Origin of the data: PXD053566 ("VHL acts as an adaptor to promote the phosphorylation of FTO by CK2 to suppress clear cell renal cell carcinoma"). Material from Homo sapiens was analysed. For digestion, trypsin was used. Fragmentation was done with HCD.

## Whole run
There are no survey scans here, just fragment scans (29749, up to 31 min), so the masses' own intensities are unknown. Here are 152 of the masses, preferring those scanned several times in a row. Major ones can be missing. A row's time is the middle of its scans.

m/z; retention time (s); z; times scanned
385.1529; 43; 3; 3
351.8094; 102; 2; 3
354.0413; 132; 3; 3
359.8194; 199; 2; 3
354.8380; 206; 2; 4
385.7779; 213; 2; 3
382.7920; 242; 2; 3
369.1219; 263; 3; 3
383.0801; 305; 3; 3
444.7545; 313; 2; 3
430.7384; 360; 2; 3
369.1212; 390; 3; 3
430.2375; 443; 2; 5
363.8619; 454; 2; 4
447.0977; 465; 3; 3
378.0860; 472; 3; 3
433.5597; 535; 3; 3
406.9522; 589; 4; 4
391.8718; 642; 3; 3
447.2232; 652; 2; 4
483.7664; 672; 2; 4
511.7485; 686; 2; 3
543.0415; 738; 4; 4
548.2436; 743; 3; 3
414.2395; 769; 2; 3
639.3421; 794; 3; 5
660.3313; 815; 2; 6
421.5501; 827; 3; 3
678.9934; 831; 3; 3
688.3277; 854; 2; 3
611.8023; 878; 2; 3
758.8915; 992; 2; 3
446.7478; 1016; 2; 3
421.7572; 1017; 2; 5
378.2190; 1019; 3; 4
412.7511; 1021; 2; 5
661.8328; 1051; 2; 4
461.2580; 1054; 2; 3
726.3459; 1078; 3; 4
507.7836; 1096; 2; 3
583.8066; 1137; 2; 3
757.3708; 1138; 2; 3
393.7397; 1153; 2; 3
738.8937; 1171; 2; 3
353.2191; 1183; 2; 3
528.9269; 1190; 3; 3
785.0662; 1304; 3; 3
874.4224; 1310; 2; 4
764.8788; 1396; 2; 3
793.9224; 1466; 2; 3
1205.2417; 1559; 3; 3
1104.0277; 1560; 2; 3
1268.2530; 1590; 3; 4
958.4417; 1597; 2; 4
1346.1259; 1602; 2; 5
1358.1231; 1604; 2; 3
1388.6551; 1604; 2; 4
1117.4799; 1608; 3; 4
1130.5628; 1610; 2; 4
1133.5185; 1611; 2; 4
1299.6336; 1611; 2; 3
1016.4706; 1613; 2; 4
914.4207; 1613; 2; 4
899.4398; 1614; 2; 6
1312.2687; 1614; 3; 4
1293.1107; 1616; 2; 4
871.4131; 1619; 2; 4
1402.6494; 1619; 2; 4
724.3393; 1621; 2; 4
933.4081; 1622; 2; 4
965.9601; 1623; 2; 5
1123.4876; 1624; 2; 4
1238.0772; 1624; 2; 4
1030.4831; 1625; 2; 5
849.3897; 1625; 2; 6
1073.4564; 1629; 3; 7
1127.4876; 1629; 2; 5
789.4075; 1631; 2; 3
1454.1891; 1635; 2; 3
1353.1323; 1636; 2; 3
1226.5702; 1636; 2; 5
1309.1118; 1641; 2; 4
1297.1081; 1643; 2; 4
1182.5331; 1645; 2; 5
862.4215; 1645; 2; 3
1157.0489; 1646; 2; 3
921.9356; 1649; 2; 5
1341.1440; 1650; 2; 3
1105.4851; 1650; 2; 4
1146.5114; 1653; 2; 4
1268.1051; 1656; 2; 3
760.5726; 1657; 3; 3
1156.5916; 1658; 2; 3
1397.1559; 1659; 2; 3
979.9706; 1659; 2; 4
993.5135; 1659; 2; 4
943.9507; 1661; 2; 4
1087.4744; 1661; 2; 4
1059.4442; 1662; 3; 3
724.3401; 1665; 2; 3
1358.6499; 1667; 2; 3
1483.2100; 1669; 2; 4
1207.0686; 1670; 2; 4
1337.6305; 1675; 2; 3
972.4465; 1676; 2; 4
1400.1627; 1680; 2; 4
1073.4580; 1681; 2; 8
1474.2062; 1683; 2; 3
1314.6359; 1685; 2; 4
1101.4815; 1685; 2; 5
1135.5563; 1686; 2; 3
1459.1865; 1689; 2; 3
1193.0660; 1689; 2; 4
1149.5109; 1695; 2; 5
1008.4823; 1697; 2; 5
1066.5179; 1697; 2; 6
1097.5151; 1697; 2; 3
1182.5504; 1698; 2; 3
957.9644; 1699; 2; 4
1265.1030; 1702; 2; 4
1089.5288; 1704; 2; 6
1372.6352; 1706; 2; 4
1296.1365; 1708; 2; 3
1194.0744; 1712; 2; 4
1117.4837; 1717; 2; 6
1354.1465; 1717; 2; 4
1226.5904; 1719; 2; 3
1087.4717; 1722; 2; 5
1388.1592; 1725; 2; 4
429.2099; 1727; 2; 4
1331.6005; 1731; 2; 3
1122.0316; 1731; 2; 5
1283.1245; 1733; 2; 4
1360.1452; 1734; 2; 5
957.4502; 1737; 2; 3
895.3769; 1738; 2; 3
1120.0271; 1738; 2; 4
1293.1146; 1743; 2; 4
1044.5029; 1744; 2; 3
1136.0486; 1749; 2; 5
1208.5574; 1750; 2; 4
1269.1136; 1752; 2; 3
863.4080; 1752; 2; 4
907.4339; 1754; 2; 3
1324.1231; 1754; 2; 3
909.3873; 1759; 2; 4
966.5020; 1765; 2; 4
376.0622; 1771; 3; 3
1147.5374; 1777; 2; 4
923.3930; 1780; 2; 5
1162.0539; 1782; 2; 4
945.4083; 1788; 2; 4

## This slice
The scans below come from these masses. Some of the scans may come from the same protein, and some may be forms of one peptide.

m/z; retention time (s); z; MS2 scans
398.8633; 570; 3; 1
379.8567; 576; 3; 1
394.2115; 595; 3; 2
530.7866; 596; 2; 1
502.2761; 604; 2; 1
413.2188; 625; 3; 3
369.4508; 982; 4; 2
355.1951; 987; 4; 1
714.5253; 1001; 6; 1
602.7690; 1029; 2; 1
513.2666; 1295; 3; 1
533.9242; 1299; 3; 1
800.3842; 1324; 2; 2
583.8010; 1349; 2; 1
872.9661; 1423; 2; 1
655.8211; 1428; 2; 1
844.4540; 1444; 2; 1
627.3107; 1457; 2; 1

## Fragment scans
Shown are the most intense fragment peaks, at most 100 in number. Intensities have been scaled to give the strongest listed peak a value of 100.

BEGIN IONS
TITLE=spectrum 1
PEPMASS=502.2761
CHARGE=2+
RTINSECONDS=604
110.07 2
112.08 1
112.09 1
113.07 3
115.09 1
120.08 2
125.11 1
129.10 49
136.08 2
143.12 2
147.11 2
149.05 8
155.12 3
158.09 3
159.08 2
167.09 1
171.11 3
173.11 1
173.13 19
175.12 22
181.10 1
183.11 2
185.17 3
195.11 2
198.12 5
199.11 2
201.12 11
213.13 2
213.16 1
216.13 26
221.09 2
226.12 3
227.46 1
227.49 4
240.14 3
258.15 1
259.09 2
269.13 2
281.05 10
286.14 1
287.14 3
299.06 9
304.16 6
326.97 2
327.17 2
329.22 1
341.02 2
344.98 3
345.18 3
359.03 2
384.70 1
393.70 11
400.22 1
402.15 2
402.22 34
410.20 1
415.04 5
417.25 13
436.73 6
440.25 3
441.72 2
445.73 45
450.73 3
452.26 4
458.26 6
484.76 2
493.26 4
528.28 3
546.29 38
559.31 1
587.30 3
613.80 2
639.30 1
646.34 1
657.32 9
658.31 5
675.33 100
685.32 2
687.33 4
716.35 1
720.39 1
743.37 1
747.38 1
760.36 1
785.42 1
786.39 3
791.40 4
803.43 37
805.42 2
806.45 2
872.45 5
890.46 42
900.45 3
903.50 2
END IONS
Best match: LSKEEIER (confident, 99%)
Protein: Heat shock 70 kDa protein 1A (HSPA1A, P0DMV8) (or a close relative)
Annotation:
175.12,y1 +R
304.16,y2 +E
417.25,y3 +I
546.29,y4 +E
675.33,y5 +E
803.43,y6 +K
402.22,y6(2+)
890.46,y7 +S
445.73,y7(2+)
201.12,b2 +LS
329.22,b3 +K
458.26,b4 +E
587.30,b5 +E
158.09,y1-NH3
287.14,y2-NH3
400.22,y3-NH3
528.28,y4-H2O
657.32,y5-H2O
658.31,y5-NH3
785.42,y6-H2O
786.39,y6-NH3
393.70,y6-NH3(2+)
872.45,y7-H2O
436.73,y7-H2O(2+)
183.11,b2-H2O
440.25,b4-H2O
173.13,a2
493.26,precursor-H2O(2+)
198.12,int. SK-H2O
216.13,int. SK
259.09,int. EE
327.17,int. SKE-H2O
345.18,int. SKE
112.09,immonium R-NH3

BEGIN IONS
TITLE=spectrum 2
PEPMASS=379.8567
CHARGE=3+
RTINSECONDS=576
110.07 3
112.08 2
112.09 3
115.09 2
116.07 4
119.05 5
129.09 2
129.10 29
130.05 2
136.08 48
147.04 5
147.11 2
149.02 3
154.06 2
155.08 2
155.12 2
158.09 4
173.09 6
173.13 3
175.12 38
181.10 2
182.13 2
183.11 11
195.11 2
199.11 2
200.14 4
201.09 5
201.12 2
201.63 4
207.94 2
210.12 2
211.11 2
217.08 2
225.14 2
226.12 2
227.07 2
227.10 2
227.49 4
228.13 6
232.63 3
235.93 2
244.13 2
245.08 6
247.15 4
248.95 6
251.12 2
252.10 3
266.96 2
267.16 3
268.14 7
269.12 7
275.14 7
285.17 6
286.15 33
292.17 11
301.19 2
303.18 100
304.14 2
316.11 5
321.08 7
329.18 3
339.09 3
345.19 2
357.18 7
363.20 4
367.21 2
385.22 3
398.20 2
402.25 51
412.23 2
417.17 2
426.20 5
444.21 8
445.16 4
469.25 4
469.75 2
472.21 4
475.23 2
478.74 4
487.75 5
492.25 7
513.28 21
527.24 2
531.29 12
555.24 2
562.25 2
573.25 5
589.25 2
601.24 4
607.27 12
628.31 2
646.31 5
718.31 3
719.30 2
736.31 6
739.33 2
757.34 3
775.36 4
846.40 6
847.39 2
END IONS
Best match: YKAEDEVQR (confident, 99%)
Protein: Heat shock 70 kDa protein 1A (HSPA1A, P0DMV8) (or a close relative)
Annotation:
175.12,y1 +R
303.18,y2 +Q
402.25,y3 +V
201.63,y3(2+)
531.29,y4 +E
775.36,y6 +ED
846.40,y7 +A
487.75,y8(2+) +K
292.17,b2 +YK
363.20,b3 +A
492.25,b4 +E
607.27,b5 +D
304.14,b5(2+)
736.31,b6 +E
158.09,y1-NH3
285.17,y2-H2O
286.15,y2-NH3
385.22,y3-NH3
513.28,y4-H2O
628.31,y5-H2O
757.34,y6-H2O
478.74,y8-H2O(2+)
275.14,b2-NH3
345.19,b3-H2O
718.31,b6-H2O
173.09,int. AE-CO
200.14,int. KA
201.09,int. AE
217.08,int. ED-CO
227.07,int. ED-H2O
228.13,int. VQ
245.08,int. ED
316.11,int. AED
329.18,int. KAE
357.18,int. EVQ
444.21,int. KAED
445.16,int. AEDE
472.21,int. DEVQ
112.09,immonium R-NH3
136.08,immonium Y

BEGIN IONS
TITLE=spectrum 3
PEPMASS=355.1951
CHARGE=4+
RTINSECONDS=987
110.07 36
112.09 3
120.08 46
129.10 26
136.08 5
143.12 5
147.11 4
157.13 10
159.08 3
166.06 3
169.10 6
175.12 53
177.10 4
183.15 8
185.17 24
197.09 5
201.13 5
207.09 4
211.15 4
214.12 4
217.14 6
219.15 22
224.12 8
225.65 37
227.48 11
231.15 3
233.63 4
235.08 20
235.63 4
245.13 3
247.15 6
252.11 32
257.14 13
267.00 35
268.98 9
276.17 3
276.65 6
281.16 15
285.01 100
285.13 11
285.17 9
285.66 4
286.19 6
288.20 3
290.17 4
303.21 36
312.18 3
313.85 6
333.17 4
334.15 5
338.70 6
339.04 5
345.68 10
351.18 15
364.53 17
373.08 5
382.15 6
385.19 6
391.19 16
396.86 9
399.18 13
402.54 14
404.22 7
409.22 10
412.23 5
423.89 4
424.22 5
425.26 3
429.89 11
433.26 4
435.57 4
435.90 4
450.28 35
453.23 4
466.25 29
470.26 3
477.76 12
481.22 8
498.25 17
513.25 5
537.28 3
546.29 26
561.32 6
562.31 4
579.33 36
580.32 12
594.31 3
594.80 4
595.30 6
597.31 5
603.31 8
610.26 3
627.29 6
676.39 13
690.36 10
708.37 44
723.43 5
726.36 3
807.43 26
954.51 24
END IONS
Best match: LVNHFVEEFKR (confident, 99%)
Protein: Heat shock 70 kDa protein 1A (HSPA1A, P0DMV8)
Annotation:
175.12,y1 +R
303.21,y2 +K
450.28,y3 +F
225.65,y3(2+)
579.33,y4 +E
290.17,y4(2+)
708.37,y5 +E
807.43,y6 +V
404.22,y6(2+)
954.51,y7 +F
477.76,y7(2+)
546.29,y8(2+) +H
364.53,y8(3+)
603.31,y9(2+) +N
402.54,y9(3+)
435.57,y10(3+) +V
286.19,y2-NH3
433.26,y3-NH3
561.32,y4-H2O
281.16,y4-H2O(2+)
690.36,y5-H2O
345.68,y5-H2O(2+)
537.28,y8-H2O(2+)
594.80,y9-NH3(2+)
594.31,b5-NH3
185.17,a2
214.12,int. VN
252.11,int. NH
276.17,int. FK
351.18,int. VNH
399.18,int. NHF
498.25,int. VNHF
513.25,int. HFVE
110.07,immonium H
112.09,immonium R-NH3
120.08,immonium F
435.90,y10(3+) 13C
595.30,y9-NH3(2+) 13C

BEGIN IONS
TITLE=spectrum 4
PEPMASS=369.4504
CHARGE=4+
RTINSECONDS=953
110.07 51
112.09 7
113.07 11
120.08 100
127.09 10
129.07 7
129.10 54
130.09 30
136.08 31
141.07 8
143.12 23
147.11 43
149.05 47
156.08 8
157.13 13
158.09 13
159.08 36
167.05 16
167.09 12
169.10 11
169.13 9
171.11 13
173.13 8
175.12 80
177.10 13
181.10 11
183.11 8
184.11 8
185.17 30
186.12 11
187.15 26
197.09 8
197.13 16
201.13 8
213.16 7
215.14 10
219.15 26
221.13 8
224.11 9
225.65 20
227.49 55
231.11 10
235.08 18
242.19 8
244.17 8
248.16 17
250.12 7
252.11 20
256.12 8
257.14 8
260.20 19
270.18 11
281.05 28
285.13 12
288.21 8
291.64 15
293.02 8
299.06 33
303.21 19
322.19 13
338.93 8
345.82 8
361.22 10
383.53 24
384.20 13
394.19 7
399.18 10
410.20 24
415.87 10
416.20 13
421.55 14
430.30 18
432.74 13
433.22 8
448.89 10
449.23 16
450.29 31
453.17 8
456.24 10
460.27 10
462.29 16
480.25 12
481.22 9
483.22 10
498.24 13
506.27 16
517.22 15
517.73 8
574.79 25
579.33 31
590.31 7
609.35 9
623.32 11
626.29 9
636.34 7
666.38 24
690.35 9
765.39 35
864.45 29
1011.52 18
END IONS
Compared with scan 3, the neutral mass is about 57.02 Da heavier. Recurring here: scan 3's y1, y2, y3, y3(2+) and y4. Moved by the same mass, divided by the ion's charge: that scan's y5 to 765.39, y6 to 864.45, y6(2+) to 432.74, y7 to 1011.52, y7(2+) to 506.27.
Best match: LVNHFVE(+57.02)EFKR (leaning, 65%); else LVNHFVEE(+57.02)FKR (doubtful, 10%)
Localization is not certain.
Protein: Heat shock 70 kDa protein 1A (HSPA1A, P0DMV8), if the peptide is right
Annotation under the best match:
175.12,y1 +R
303.21,y2 +K
450.29,y3 +F
225.65,y3(2+)
579.33,y4 +E
765.39,y5 +E(+57.02)
864.45,y6 +V
432.74,y6(2+)
1011.52,y7 +F
506.27,y7(2+)
574.79,y8(2+) +H
383.53,y8(3+)
421.55,y9(3+) +N
213.16,b2 +LV
158.09,y1-NH3
185.17,a2
384.20,int. HFV
399.18,int. NHF
110.07,immonium H
112.09,immonium R-NH3
120.08,immonium F

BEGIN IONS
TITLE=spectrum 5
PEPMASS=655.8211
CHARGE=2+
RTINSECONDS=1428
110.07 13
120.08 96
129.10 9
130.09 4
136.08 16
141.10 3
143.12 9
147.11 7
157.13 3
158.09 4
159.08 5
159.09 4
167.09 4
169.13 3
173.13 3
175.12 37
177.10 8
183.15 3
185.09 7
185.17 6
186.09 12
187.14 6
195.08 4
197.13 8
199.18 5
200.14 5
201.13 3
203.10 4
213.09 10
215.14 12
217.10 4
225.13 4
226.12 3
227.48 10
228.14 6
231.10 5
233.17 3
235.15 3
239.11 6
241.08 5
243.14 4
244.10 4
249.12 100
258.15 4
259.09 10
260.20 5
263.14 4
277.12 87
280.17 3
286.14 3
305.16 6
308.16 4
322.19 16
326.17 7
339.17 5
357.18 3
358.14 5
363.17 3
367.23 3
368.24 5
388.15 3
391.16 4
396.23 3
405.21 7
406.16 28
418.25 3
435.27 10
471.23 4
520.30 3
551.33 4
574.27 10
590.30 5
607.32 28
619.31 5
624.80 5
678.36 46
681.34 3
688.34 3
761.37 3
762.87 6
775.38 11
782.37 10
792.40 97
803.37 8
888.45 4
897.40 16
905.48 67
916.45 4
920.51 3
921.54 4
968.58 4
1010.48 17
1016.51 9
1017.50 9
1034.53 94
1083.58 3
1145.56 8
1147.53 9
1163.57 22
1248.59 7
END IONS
Best match: FEELNAD(+57.02)LFR (fairly confident, 90%)
Protein: Heat shock cognate 71 kDa protein (HSPA8, P11142) (or a close relative)
Annotation:
175.12,y1 +R
322.19,y2 +F
435.27,y3 +L
607.32,y4 +D(+57.02)
678.36,y5 +A
792.40,y6 +N
905.48,y7 +L
1034.53,y8 +E
1163.57,y9 +E
277.12,b2 +FE
406.16,b3 +E
158.09,y1-NH3
305.16,y2-NH3
418.25,y3-NH3
590.30,y4-NH3
775.38,y6-NH3
1016.51,y8-H2O
1017.50,y8-NH3
1145.56,y9-H2O
388.15,b3-H2O
249.12,a2
200.14,int. LN-CO
215.14,int. EL-CO
225.13,int. EL-H2O
228.14,int. LN
231.10,int. EE-CO
241.08,int. EE-H2O
243.14,int. EL
244.10,int. AD(+57.02)
258.15,int. D(+57.02)L-CO
259.09,int. EE
286.14,int. D(+57.02)L
339.17,int. ELN-H2O
357.18,int. ELN
358.14,int. NAD(+57.02)
120.08,immonium F

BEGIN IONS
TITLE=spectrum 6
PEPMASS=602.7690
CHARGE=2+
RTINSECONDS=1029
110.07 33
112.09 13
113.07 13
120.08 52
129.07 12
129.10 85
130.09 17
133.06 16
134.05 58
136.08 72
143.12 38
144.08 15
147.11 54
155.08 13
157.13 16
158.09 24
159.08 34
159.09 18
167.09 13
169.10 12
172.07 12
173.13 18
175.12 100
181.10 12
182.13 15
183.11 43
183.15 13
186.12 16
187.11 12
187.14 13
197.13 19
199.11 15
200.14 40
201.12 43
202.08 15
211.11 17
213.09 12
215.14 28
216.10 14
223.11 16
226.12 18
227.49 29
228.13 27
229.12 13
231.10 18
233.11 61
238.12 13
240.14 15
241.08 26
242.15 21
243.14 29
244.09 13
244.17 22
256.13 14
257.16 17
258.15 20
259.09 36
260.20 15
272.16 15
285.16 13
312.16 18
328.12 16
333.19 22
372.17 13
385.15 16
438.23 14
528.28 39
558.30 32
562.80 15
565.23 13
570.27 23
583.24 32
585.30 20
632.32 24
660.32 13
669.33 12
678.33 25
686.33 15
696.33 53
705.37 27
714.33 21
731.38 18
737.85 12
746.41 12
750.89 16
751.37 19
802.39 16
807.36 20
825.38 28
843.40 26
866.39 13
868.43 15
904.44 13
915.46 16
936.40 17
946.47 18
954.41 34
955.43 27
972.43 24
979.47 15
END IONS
Best match: GGSGSGPTIEEVD (leaning, 70%)
Protein: Heat shock 70 kDa protein 1A (HSPA1A, P0DMV8), if the peptide is right
Annotation:
134.05,y1 +D
233.11,y2 +V
802.39,y7
202.08,b3 +GGS
714.33,b9
843.40,b10 +E
972.43,b11 +E
328.12,b5-H2O
385.15,b6-H2O
583.24,b8-H2O
696.33,b9-H2O
825.38,b10-H2O
954.41,b11-H2O

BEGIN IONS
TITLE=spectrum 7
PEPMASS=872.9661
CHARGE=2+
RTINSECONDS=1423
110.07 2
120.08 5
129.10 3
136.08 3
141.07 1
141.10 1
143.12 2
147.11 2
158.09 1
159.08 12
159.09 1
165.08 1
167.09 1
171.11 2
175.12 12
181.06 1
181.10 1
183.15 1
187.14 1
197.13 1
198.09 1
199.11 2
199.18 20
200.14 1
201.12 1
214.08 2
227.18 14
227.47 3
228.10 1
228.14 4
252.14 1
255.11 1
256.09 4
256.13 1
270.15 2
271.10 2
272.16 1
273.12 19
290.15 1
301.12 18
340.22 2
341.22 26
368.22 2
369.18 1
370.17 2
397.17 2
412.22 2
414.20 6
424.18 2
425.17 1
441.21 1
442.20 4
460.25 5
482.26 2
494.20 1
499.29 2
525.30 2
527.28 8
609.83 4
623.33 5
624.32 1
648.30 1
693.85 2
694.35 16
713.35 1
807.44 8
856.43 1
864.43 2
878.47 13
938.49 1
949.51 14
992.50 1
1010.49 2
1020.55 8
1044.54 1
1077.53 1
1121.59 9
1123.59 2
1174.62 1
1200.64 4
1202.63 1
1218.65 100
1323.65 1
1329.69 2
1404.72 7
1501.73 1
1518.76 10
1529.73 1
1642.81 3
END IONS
Best match: IINE(+57.02)PTAAAIAYGLDR (fairly confident, 90%)
Protein: Heat shock 70 kDa protein 1A (HSPA1A, P0DMV8) (or a close relative)
Annotation:
175.12,y1 +R
290.15,y2 +D
460.25,y4 +GL
694.35,y6 +AY
807.44,y7 +I
878.47,y8 +A
949.51,y9 +A
1020.55,y10 +A
1121.59,y11 +T
1218.65,y12 +P
609.83,y12(2+)
1404.72,y13 +E(+57.02)
1518.76,y14 +N
227.18,b2 +II
341.22,b3 +N
527.28,b4 +E(+57.02)
938.49,b9
158.09,y1-NH3
273.12,y2-NH3
1200.64,y12-H2O
693.85,y13-H2O(2+)
1501.73,y14-NH3
199.18,a2
143.12,int. GL-CO
171.11,int. GL
181.10,int. PT-H2O
199.11,int. PT
200.14,int. IN-CO
228.14,int. IN
270.15,int. PTA
301.12,int. NE(+57.02)
412.22,int. PTAAA
414.20,int. INE(+57.02)
525.30,int. PTAAAI
136.08,immonium Y

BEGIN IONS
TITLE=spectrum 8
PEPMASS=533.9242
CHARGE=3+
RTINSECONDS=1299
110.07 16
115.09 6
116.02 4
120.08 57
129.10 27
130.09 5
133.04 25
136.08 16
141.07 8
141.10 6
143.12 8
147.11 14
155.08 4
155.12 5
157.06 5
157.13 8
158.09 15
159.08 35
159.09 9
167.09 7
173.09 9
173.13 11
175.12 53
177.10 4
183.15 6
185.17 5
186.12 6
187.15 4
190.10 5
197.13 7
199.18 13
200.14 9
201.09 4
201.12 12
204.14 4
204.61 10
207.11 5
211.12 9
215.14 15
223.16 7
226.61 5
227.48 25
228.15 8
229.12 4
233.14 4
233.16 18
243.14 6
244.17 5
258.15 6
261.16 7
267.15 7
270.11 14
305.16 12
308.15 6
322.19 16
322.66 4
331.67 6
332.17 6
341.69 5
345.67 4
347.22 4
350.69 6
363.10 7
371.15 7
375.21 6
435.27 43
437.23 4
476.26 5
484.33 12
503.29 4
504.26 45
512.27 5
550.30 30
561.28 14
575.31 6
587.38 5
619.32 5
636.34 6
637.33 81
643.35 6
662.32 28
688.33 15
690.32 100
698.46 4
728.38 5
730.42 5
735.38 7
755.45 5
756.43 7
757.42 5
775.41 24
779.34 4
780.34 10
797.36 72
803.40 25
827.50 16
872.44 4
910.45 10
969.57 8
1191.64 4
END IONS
Best match: ARFE(+57.02)ELC(+57.02)SDLFR (tentative, 40%); else ARFEE(+57.02)LC(+57.02)SDLFR (doubtful, 35%)
Localization is not certain.
Protein: Heat shock 70 kDa protein 1A (HSPA1A, P0DMV8) (or a close relative), if the peptide is right
Annotation under the best match:
175.12,y1 +R
322.19,y2 +F
435.27,y3 +L
550.30,y4 +D
637.33,y5 +S
797.36,y6 +C(+57.02)
910.45,y7 +L
228.15,b2 +AR
375.21,b3 +F
561.28,b4 +E(+57.02)
690.32,b5 +E
345.67,b5(2+)
803.40,b6 +L
158.09,y1-NH3
305.16,y2-NH3
619.32,y5-H2O
779.34,y6-H2O
780.34,y6-NH3
211.12,b2-NH3
347.22,a3
662.32,a5
775.41,a6
201.12,int. DL-CO
215.14,int. EL-CO
229.12,int. DL
233.16,int. LF-CO
243.14,int. EL
261.16,int. LF
363.10,int. C(+57.02)SD
120.08,immonium F
133.04,immonium C(cam)

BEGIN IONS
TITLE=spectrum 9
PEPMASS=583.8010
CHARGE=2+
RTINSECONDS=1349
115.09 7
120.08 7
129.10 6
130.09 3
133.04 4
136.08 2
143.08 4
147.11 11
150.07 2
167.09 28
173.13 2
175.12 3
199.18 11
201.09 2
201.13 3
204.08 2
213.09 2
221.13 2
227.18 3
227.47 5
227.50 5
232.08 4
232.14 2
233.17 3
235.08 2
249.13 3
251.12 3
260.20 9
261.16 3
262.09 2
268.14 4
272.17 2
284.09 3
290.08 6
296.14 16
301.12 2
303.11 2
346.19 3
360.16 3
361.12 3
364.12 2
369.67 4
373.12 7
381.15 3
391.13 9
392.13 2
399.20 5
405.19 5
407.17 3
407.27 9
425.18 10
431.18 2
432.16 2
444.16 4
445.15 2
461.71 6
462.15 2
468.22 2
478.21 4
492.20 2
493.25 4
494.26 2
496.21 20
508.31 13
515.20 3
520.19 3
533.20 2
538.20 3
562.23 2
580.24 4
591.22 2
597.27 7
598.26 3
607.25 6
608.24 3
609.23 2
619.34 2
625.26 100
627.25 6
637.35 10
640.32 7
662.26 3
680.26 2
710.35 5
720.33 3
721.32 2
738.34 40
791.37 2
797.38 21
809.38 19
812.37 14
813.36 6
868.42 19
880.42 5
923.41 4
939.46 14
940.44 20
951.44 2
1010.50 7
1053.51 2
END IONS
Best match: LLQD(+57.02)FFNGR (tentative, 40%)
Protein: Heat shock 70 kDa protein 1A (HSPA1A, P0DMV8), if the peptide is right
Annotation:
175.12,y1 +R
232.14,y2 +G
346.19,y3 +N
493.25,y4 +F
640.32,y5 +F
812.37,y6 +D(+57.02)
940.44,y7 +Q
1053.51,y8 +L
227.18,b2 +LL
923.41,y7-NH3
461.71,y7-H2O(2+)
199.18,a2
120.08,immonium F

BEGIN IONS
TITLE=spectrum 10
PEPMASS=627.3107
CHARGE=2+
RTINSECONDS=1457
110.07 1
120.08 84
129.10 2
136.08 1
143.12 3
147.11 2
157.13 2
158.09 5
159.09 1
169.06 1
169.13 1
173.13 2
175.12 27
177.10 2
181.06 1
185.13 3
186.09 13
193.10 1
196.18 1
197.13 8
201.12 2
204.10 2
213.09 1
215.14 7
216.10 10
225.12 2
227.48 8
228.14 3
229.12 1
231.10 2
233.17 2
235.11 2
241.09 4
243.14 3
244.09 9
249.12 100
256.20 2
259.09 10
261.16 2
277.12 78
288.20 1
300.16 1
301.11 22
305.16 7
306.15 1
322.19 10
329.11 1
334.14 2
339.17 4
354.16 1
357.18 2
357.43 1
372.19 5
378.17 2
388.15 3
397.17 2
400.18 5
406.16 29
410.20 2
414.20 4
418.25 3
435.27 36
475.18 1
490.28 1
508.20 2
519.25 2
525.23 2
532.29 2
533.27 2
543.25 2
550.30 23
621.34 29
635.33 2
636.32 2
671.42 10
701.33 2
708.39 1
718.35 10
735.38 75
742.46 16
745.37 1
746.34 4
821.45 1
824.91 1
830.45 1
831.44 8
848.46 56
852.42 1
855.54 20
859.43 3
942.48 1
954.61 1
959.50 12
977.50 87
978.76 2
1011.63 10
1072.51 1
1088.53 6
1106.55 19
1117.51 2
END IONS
Relative to scan 5, the neutral mass is about 57.02 Da lighter. Recurring here: scan 5's b2, b3, y1, y2 and y3. Moved by the same mass: scan 5's y4 to 550.30, y5 to 621.34, y6 to 735.38, y7 to 848.46, y8 to 977.50.
Best match: FEELNADLFR (confident, 99%)
Protein: Heat shock cognate 71 kDa protein (HSPA8, P11142) (or a close relative)
Annotation:
175.12,y1 +R
322.19,y2 +F
435.27,y3 +L
550.30,y4 +D
621.34,y5 +A
735.38,y6 +N
848.46,y7 +L
977.50,y8 +E
1106.55,y9 +E
277.12,b2 +FE
406.16,b3 +E
519.25,b4 +L
158.09,y1-NH3
305.16,y2-NH3
418.25,y3-NH3
532.29,y4-H2O
533.27,y4-NH3
718.35,y6-NH3
830.45,y7-H2O
831.44,y7-NH3
959.50,y8-H2O
1088.53,y9-H2O
388.15,b3-H2O
249.12,a2
378.17,a3
231.10,int. EE-CO
233.17,int. LF-CO
259.09,int. EE
261.16,int. LF
300.16,int. ADL
301.11,int. NAD
339.17,int. ELN-H2O
357.18,int. ELN
414.20,int. LNAD
120.08,immonium F

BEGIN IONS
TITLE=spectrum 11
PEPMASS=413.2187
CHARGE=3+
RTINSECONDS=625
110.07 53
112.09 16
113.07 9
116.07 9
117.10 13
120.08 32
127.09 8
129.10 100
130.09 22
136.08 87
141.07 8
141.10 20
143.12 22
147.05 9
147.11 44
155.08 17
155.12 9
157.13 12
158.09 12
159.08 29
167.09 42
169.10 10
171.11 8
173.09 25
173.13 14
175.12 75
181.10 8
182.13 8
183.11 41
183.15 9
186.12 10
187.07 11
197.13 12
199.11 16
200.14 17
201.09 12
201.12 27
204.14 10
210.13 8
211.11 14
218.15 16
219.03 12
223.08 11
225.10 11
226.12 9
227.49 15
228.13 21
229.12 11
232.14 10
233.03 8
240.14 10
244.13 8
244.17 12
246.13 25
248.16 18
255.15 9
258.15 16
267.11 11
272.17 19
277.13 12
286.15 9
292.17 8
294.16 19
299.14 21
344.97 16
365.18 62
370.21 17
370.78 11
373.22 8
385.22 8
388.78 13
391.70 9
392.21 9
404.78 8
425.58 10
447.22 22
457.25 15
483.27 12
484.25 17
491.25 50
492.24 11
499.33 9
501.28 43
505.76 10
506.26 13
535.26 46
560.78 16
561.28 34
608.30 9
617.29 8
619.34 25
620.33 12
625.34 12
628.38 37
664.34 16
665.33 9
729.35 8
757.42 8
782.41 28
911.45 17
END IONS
Best match: VQVEYKGE(+57.02)TK (leaning, 75%)
Protein: Heat shock cognate 71 kDa protein (HSPA8, P11142) (or a close relative), if the peptide is right
Annotation:
147.11,y1 +K
248.16,y2 +T
491.25,y4 +GE(+57.02)
246.13,y4(2+)
619.34,y5 +K
782.41,y6 +Y
391.70,y6(2+)
911.45,y7 +E
505.76,y8(2+) +V
228.13,b2 +VQ
129.10,y1-H2O
130.09,y1-NH3
116.07,y2-NH3(2+)
447.22,y7-H2O(2+)
560.78,y9-H2O(2+)
561.28,y9-NH3(2+)
210.13,b2-H2O
211.11,b2-NH3
200.14,a2
136.08,immonium Y

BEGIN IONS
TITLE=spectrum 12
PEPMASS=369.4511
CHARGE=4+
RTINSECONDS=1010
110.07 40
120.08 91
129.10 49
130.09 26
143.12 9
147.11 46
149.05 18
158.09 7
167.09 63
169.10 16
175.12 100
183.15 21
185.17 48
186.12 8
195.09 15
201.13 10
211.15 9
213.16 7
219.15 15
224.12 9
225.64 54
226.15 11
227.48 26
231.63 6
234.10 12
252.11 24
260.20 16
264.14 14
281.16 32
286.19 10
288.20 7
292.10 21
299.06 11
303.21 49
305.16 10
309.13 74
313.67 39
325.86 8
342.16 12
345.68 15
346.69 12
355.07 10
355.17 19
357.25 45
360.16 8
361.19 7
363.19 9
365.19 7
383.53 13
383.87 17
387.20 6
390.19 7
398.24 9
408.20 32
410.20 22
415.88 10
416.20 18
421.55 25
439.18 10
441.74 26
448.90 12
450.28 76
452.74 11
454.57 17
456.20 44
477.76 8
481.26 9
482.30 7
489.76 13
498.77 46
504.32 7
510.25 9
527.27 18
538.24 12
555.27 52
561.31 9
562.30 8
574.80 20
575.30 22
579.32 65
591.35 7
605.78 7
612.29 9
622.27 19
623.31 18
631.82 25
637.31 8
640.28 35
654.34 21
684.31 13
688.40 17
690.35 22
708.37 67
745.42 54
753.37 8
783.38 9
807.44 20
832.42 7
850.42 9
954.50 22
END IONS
Compared with scan 3, the neutral mass is about 57.02 Da heavier. Shared peaks include that scan's y2, y3, y3(2+), y4, y5, y6, y7 and y7(2+). Shifted by that mass, divided by the ion's charge: that scan's y8(2+) to 574.80, y8(3+) to 383.53, y9(2+) to 631.82, y9(3+) to 421.55, y10(3+) to 454.57.
Best match: LVNH(+57.02)FVEEFKR (fairly confident, 85%); else (+57.02)-LVNHFVEEFKR (doubtful, 5%)
Localization is not certain.
Protein: Heat shock 70 kDa protein 1A (HSPA1A, P0DMV8)
Annotation under the best match:
175.12,y1 +R
303.21,y2 +K
450.28,y3 +F
225.64,y3(2+)
579.32,y4 +E
708.37,y5 +E
807.44,y6 +V
954.50,y7 +F
477.76,y7(2+)
574.80,y8(2+) +H(+57.02)
383.53,y8(3+)
631.82,y9(2+) +N
421.55,y9(3+)
454.57,y10(3+) +V
213.16,b2 +LV
158.09,y1-NH3
286.19,y2-NH3
561.31,y4-H2O
562.30,y4-NH3
281.16,y4-H2O(2+)
690.35,y5-H2O
345.68,y5-H2O(2+)
623.31,y9-NH3(2+)
185.17,a2
365.19,precursor-NH3(4+)
408.20,int. VNH(+57.02)
456.20,int. NH(+57.02)F
555.27,int. VNH(+57.02)F
110.07,immonium H
120.08,immonium F
383.87,y8(3+) 13C
575.30,y8(2+) 13C

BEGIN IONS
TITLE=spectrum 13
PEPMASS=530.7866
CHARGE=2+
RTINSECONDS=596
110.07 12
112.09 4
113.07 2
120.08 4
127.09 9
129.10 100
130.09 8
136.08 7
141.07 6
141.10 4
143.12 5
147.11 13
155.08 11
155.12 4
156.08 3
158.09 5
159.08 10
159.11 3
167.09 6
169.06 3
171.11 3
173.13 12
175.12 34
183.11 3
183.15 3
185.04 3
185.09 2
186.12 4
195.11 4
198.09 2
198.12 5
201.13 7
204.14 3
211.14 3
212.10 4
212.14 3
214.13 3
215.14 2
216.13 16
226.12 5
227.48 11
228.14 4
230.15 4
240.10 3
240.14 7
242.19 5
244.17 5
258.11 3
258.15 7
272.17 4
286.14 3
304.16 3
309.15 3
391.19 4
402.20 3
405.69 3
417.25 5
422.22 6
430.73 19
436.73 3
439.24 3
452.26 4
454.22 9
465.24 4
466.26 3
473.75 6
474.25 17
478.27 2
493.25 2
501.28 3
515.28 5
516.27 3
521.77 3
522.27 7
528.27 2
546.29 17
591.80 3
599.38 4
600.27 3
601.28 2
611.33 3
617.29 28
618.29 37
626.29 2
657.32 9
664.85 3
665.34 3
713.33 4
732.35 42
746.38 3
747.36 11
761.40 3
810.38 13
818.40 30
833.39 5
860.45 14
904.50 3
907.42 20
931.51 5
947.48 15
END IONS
Relative to scan 1, the neutral mass is about 57.02 Da heavier. The peaks in common include scan 1's b2, y1, y2, y3 and y4. Shifted by that mass, divided by the ion's charge: scan 1's b4 to 515.28, y5 to 732.35, y6 to 860.45, y6(2+) to 430.73, y7 to 947.48.
Best match: LSKE(+57.02)EIER (leaning, 75%)
Protein: Heat shock 70 kDa protein 1A (HSPA1A, P0DMV8) (or a close relative), if the peptide is right
Annotation:
175.12,y1 +R
304.16,y2 +E
417.25,y3 +I
546.29,y4 +E
732.35,y5 +E(+57.02)
860.45,y6 +K
430.73,y6(2+)
947.48,y7 +S
474.25,y7(2+)
201.13,b2 +LS
515.28,b4 +KE(+57.02)
258.15,b4(2+)
158.09,y1-NH3
528.27,y4-H2O
422.22,y6-NH3(2+)
465.24,y7-H2O(2+)
183.11,b2-H2O
173.13,a2
522.27,precursor-NH3(2+)
112.09,immonium R-NH3

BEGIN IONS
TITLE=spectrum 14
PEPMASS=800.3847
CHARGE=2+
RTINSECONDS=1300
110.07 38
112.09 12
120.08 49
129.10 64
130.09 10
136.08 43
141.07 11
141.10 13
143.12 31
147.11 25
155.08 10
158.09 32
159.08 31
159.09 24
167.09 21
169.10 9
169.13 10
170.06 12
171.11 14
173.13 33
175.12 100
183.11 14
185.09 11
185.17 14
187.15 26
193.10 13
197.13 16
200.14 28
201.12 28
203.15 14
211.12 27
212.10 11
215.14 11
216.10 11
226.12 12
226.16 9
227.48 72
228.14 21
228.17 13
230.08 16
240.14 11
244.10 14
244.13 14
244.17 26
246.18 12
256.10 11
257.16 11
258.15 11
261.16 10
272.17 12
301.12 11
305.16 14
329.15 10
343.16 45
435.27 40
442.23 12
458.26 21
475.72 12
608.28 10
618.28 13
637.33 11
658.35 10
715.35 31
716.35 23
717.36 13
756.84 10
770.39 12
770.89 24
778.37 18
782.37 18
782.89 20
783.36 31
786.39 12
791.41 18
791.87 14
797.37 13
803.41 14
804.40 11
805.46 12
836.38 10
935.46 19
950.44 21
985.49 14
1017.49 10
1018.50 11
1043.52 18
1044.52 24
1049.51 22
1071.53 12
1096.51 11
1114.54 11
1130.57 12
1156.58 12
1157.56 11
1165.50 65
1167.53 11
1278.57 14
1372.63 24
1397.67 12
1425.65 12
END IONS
Best match: ARFEE(+57.02)LC(+57.02)SDLFR (leaning, 65%); else ARFE(+57.02)ELC(+57.02)SDLFR (doubtful, 5%)
Localization is not certain.
Protein: Heat shock 70 kDa protein 1A (HSPA1A, P0DMV8) (or a close relative), if the peptide is right
Annotation under the best match:
175.12,y1 +R
435.27,y3 +LF
637.33,y5 +SD
797.37,y6 +C(+57.02)
1096.51,y8 +E(+57.02)L
1372.63,y10 +FE
803.41,b6
1165.50,b9 +C(+57.02)SD
1278.57,b10 +L
1425.65,b11 +F
158.09,y1-NH3
305.16,y2-NH3
211.12,b2-NH3
786.39,b6-NH3
791.87,precursor-NH3(2+)
112.09,immonium R-NH3
120.08,immonium F

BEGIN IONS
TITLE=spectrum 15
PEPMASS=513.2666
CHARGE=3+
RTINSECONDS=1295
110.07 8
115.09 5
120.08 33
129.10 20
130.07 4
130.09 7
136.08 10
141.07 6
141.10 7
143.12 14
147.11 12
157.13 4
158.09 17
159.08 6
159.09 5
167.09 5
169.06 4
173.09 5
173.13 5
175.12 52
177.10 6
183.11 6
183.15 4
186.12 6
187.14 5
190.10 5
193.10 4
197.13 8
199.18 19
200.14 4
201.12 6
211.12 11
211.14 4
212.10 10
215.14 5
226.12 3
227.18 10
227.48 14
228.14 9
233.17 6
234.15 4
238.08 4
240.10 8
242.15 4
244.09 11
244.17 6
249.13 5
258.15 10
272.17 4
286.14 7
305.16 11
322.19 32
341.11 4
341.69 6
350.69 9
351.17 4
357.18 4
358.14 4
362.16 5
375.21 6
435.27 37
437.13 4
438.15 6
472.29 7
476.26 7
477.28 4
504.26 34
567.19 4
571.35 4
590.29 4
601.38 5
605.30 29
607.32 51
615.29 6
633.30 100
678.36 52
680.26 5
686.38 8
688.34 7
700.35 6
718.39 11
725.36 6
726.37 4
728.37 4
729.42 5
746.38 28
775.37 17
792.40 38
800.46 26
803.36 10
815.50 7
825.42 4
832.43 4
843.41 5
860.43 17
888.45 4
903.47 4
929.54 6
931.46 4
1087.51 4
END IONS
Compared with scan 5, the neutral mass is about 227.15 Da heavier. Recurring here: that scan's y1, y2, y3, y4, y5 and y6. Shifted by that mass: that scan's b2 to 504.26 (b4 here), b3 to 633.30 (b5 here).
Best match: ARFEELNAD(+57.02)LFR (fairly confident, 90%)
Protein: Heat shock cognate 71 kDa protein (HSPA8, P11142) (or a close relative)
Annotation:
175.12,y1 +R
322.19,y2 +F
435.27,y3 +L
607.32,y4 +D(+57.02)
678.36,y5 +A
792.40,y6 +N
228.14,b2 +AR
375.21,b3 +F
504.26,b4 +E
633.30,b5 +E
746.38,b6 +L
860.43,b7 +N
931.46,b8 +A
158.09,y1-NH3
305.16,y2-NH3
590.29,y4-NH3
775.37,y6-NH3
888.45,y7-NH3
725.36,y11-NH3(2+)
211.12,b2-NH3
615.29,b5-H2O
728.37,b6-H2O
843.41,b7-NH3
476.26,a4
605.30,a5
718.39,a6
832.43,a7
903.47,a8
244.09,int. AD(+57.02)
357.18,int. ELN
358.14,int. NAD(+57.02)
120.08,immonium F

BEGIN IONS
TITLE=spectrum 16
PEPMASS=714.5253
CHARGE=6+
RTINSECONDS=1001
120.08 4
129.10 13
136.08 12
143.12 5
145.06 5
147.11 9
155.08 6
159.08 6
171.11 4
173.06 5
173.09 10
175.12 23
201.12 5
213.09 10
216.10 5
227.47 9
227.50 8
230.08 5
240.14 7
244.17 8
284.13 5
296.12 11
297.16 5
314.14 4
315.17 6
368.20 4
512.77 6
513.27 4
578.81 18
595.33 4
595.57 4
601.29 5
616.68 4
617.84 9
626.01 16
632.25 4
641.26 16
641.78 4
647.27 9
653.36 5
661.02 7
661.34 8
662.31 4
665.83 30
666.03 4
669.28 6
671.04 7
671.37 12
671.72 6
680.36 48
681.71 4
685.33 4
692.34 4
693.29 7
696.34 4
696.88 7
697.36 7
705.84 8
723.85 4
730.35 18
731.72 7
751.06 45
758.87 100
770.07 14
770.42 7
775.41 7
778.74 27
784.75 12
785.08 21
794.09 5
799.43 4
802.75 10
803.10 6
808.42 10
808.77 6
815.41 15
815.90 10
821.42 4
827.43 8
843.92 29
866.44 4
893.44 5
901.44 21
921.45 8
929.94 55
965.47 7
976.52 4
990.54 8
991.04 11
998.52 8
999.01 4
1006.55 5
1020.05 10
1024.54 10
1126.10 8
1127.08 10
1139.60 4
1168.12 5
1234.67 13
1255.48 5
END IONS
Best match: unassigned

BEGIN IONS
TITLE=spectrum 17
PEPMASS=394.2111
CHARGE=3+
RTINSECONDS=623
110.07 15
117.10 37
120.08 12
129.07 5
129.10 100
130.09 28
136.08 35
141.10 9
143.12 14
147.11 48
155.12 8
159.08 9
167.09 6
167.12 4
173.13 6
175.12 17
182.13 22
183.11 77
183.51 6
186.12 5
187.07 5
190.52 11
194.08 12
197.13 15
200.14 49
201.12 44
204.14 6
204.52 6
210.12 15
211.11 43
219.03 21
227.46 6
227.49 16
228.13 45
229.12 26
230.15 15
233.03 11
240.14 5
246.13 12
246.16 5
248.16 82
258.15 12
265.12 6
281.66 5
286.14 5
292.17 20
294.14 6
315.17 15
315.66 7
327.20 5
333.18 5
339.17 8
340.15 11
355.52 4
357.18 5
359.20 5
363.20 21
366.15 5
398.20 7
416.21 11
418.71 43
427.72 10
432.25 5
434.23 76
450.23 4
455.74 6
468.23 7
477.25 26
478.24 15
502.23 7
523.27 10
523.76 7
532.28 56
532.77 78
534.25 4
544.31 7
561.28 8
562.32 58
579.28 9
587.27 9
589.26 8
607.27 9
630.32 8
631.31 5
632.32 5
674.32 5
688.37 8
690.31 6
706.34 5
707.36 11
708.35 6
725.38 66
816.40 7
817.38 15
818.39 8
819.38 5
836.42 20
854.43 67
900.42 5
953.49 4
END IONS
Best match: VQVEYKGETK (confident, 99%)
Protein: Heat shock cognate 71 kDa protein (HSPA8, P11142) (or a close relative)
Annotation:
147.11,y1 +K
248.16,y2 +T
434.23,y4 +GE
562.32,y5 +K
281.66,y5(2+)
725.38,y6 +Y
363.20,y6(2+)
854.43,y7 +E
427.72,y7(2+)
953.49,y8 +V
477.25,y8(2+)
228.13,b2 +VQ
327.20,b3 +V
129.10,y1-H2O
130.09,y1-NH3
230.15,y2-H2O
359.20,y3-H2O
416.21,y4-H2O
544.31,y5-H2O
708.35,y6-NH3
836.42,y7-H2O
418.71,y7-H2O(2+)
532.28,y9-H2O(2+)
532.77,y9-NH3(2+)
210.12,b2-H2O
211.11,b2-NH3
200.14,a2
159.08,int. GE-CO
186.12,int. KG
187.07,int. GE
201.12,int. VE-CO
229.12,int. VE
315.17,int. KGE
339.17,int. QVE-H2O
357.18,int. QVE
136.08,immonium Y

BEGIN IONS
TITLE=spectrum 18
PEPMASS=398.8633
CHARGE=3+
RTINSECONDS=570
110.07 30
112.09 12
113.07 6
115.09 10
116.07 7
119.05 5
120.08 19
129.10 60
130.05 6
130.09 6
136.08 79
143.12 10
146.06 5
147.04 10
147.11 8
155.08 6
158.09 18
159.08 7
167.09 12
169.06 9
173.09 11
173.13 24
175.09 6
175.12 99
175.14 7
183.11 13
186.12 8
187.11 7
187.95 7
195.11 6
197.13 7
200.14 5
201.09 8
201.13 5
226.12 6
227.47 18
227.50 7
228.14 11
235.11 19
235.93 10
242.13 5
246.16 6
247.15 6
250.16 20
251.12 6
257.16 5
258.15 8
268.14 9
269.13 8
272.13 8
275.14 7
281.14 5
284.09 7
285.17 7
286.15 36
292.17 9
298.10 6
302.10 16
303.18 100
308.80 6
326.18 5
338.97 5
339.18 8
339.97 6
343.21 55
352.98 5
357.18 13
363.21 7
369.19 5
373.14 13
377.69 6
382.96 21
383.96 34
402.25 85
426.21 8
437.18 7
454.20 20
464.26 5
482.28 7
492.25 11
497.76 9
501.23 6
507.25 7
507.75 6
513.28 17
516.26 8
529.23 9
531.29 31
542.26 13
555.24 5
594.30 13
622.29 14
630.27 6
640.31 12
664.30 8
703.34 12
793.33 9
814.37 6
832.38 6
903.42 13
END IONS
Compared with scan 2, the neutral mass is about 57.02 Da heavier. Shared peaks include that scan's b2, b3, b4, y1, y2, y3 and y4. Shifted by that mass, divided by the ion's charge: scan 2's b5 to 664.30, b6 to 793.33, y6 to 832.38, y7 to 903.42, y8(2+) to 516.26.
Best match: YKAED(+57.02)EVQR (leaning, 75%)
Protein: Heat shock 70 kDa protein 1A (HSPA1A, P0DMV8) (or a close relative), if the peptide is right
Annotation:
175.12,y1 +R
303.18,y2 +Q
402.25,y3 +V
531.29,y4 +E
703.34,y5 +D(+57.02)
832.38,y6 +E
903.42,y7 +A
516.26,y8(2+) +K
292.17,b2 +YK
363.21,b3 +A
492.25,b4 +E
664.30,b5 +D(+57.02)
793.33,b6 +E
158.09,y1-NH3
285.17,y2-H2O
286.15,y2-NH3
513.28,y4-H2O
814.37,y6-H2O
507.25,y8-H2O(2+)
507.75,y8-NH3(2+)
275.14,b2-NH3
173.09,int. AE-CO
200.14,int. KA
201.09,int. AE
228.14,int. VQ
284.09,int. ED(+57.02)-H2O
302.10,int. ED(+57.02)
357.18,int. EVQ
373.14,int. AED(+57.02)
529.23,int. D(+57.02)EVQ
112.09,immonium R-NH3
136.08,immonium Y

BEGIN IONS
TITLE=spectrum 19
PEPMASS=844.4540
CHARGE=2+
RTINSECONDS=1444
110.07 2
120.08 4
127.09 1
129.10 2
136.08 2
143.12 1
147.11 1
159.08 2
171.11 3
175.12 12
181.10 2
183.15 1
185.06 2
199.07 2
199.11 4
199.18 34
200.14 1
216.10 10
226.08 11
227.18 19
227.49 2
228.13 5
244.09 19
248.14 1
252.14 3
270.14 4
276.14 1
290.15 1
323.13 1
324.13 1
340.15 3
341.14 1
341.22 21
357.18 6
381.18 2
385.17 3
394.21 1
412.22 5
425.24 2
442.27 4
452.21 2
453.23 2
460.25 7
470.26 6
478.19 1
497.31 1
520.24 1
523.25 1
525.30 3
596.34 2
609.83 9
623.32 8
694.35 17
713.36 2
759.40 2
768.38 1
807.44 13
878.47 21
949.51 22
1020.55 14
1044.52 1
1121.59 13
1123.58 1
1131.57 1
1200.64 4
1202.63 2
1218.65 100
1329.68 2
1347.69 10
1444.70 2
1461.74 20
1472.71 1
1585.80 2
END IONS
Compared with scan 7, the neutral mass is about 57.02 Da lighter. Shared peaks include scan 7's y6, y7, y8, y9, y10, y11, y12 and y12(2+). Moved by the same mass: scan 7's b4 to 470.26, y13 to 1347.69, y14 to 1461.74.
Best match: IINEPTAAAIAYGLDR (confident, 99%)
Protein: Heat shock 70 kDa protein 1A (HSPA1A, P0DMV8) (or a close relative)
Annotation:
175.12,y1 +R
290.15,y2 +D
460.25,y4 +GL
623.32,y5 +Y
694.35,y6 +A
807.44,y7 +I
878.47,y8 +A
949.51,y9 +A
1020.55,y10 +A
1121.59,y11 +T
1218.65,y12 +P
609.83,y12(2+)
1347.69,y13 +E
1461.74,y14 +N
227.18,b2 +II
341.22,b3 +N
470.26,b4 +E
1200.64,y12-H2O
1329.68,y13-H2O
1444.70,y14-NH3
453.23,b4-NH3
199.18,a2
442.27,a4
143.12,int. GL-CO
171.11,int. GL
181.10,int. PT-H2O
199.11,int. PT
200.14,int. IN-CO
216.10,int. NE-CO
226.08,int. NE-H2O
228.13,int. IN
244.09,int. NE
252.14,int. PTA-H2O
270.14,int. PTA
357.18,int. INE
412.22,int. PTAAA
525.30,int. PTAAAI
136.08,immonium Y

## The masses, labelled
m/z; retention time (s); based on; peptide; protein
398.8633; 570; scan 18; YKAED(+57.02)EVQR (uncertain); HSPA1A (or a close relative), if the peptide is right
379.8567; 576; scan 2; YKAEDEVQR; HSPA1A (or a close relative)
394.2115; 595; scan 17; VQVEYKGETK; HSPA8 (or a close relative)
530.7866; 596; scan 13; LSKE(+57.02)EIER (uncertain); HSPA1A (or a close relative), if the peptide is right
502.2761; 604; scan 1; LSKEEIER; HSPA1A (or a close relative)
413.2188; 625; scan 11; VQVEYKGE(+57.02)TK (uncertain); HSPA8 (or a close relative), if the peptide is right
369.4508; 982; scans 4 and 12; LVNH(+57.02)FVEEFKR (site uncertain); HSPA1A
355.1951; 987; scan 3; LVNHFVEEFKR; HSPA1A
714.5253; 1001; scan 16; no label; -
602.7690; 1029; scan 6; GGSGSGPTIEEVD (uncertain); HSPA1A, if the peptide is right
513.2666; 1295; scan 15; ARFEELNAD(+57.02)LFR; HSPA8 (or a close relative)
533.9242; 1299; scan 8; ARFE(+57.02)ELC(+57.02)SDLFR (only a guess); HSPA1A (or a close relative), if the peptide is right
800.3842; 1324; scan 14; ARFEE(+57.02)LC(+57.02)SDLFR (uncertain); HSPA1A (or a close relative), if the peptide is right
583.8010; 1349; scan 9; LLQD(+57.02)FFNGR (only a guess); HSPA1A, if the peptide is right
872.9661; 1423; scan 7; IINE(+57.02)PTAAAIAYGLDR; HSPA1A (or a close relative)
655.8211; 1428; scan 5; FEELNAD(+57.02)LFR; HSPA8 (or a close relative)
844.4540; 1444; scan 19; IINEPTAAAIAYGLDR; HSPA1A (or a close relative)
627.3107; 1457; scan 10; FEELNADLFR; HSPA8 (or a close relative)

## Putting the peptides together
- Scans 1, 2, 3, 7, 12 and 19: 4 peptides of Heat shock 70 kDa protein 1A (HSPA1A, P0DMV8). These scans cover residues 172-187, 237-247, 510-517 and 525-533 of its 641 residues. 3 of the peptides could also come from a close relative. Scans 4, 6, 8, 9, 13, 14 and 18 may belong here too.
- Scans 5, 10, 15 and 17: 3 peptides of Heat shock cognate 71 kDa protein (HSPA8, P11142). These scans cover residues 103-112 and 300-311 of its 646 residues. Each could also come from a close relative. Scan 11 may belong here too.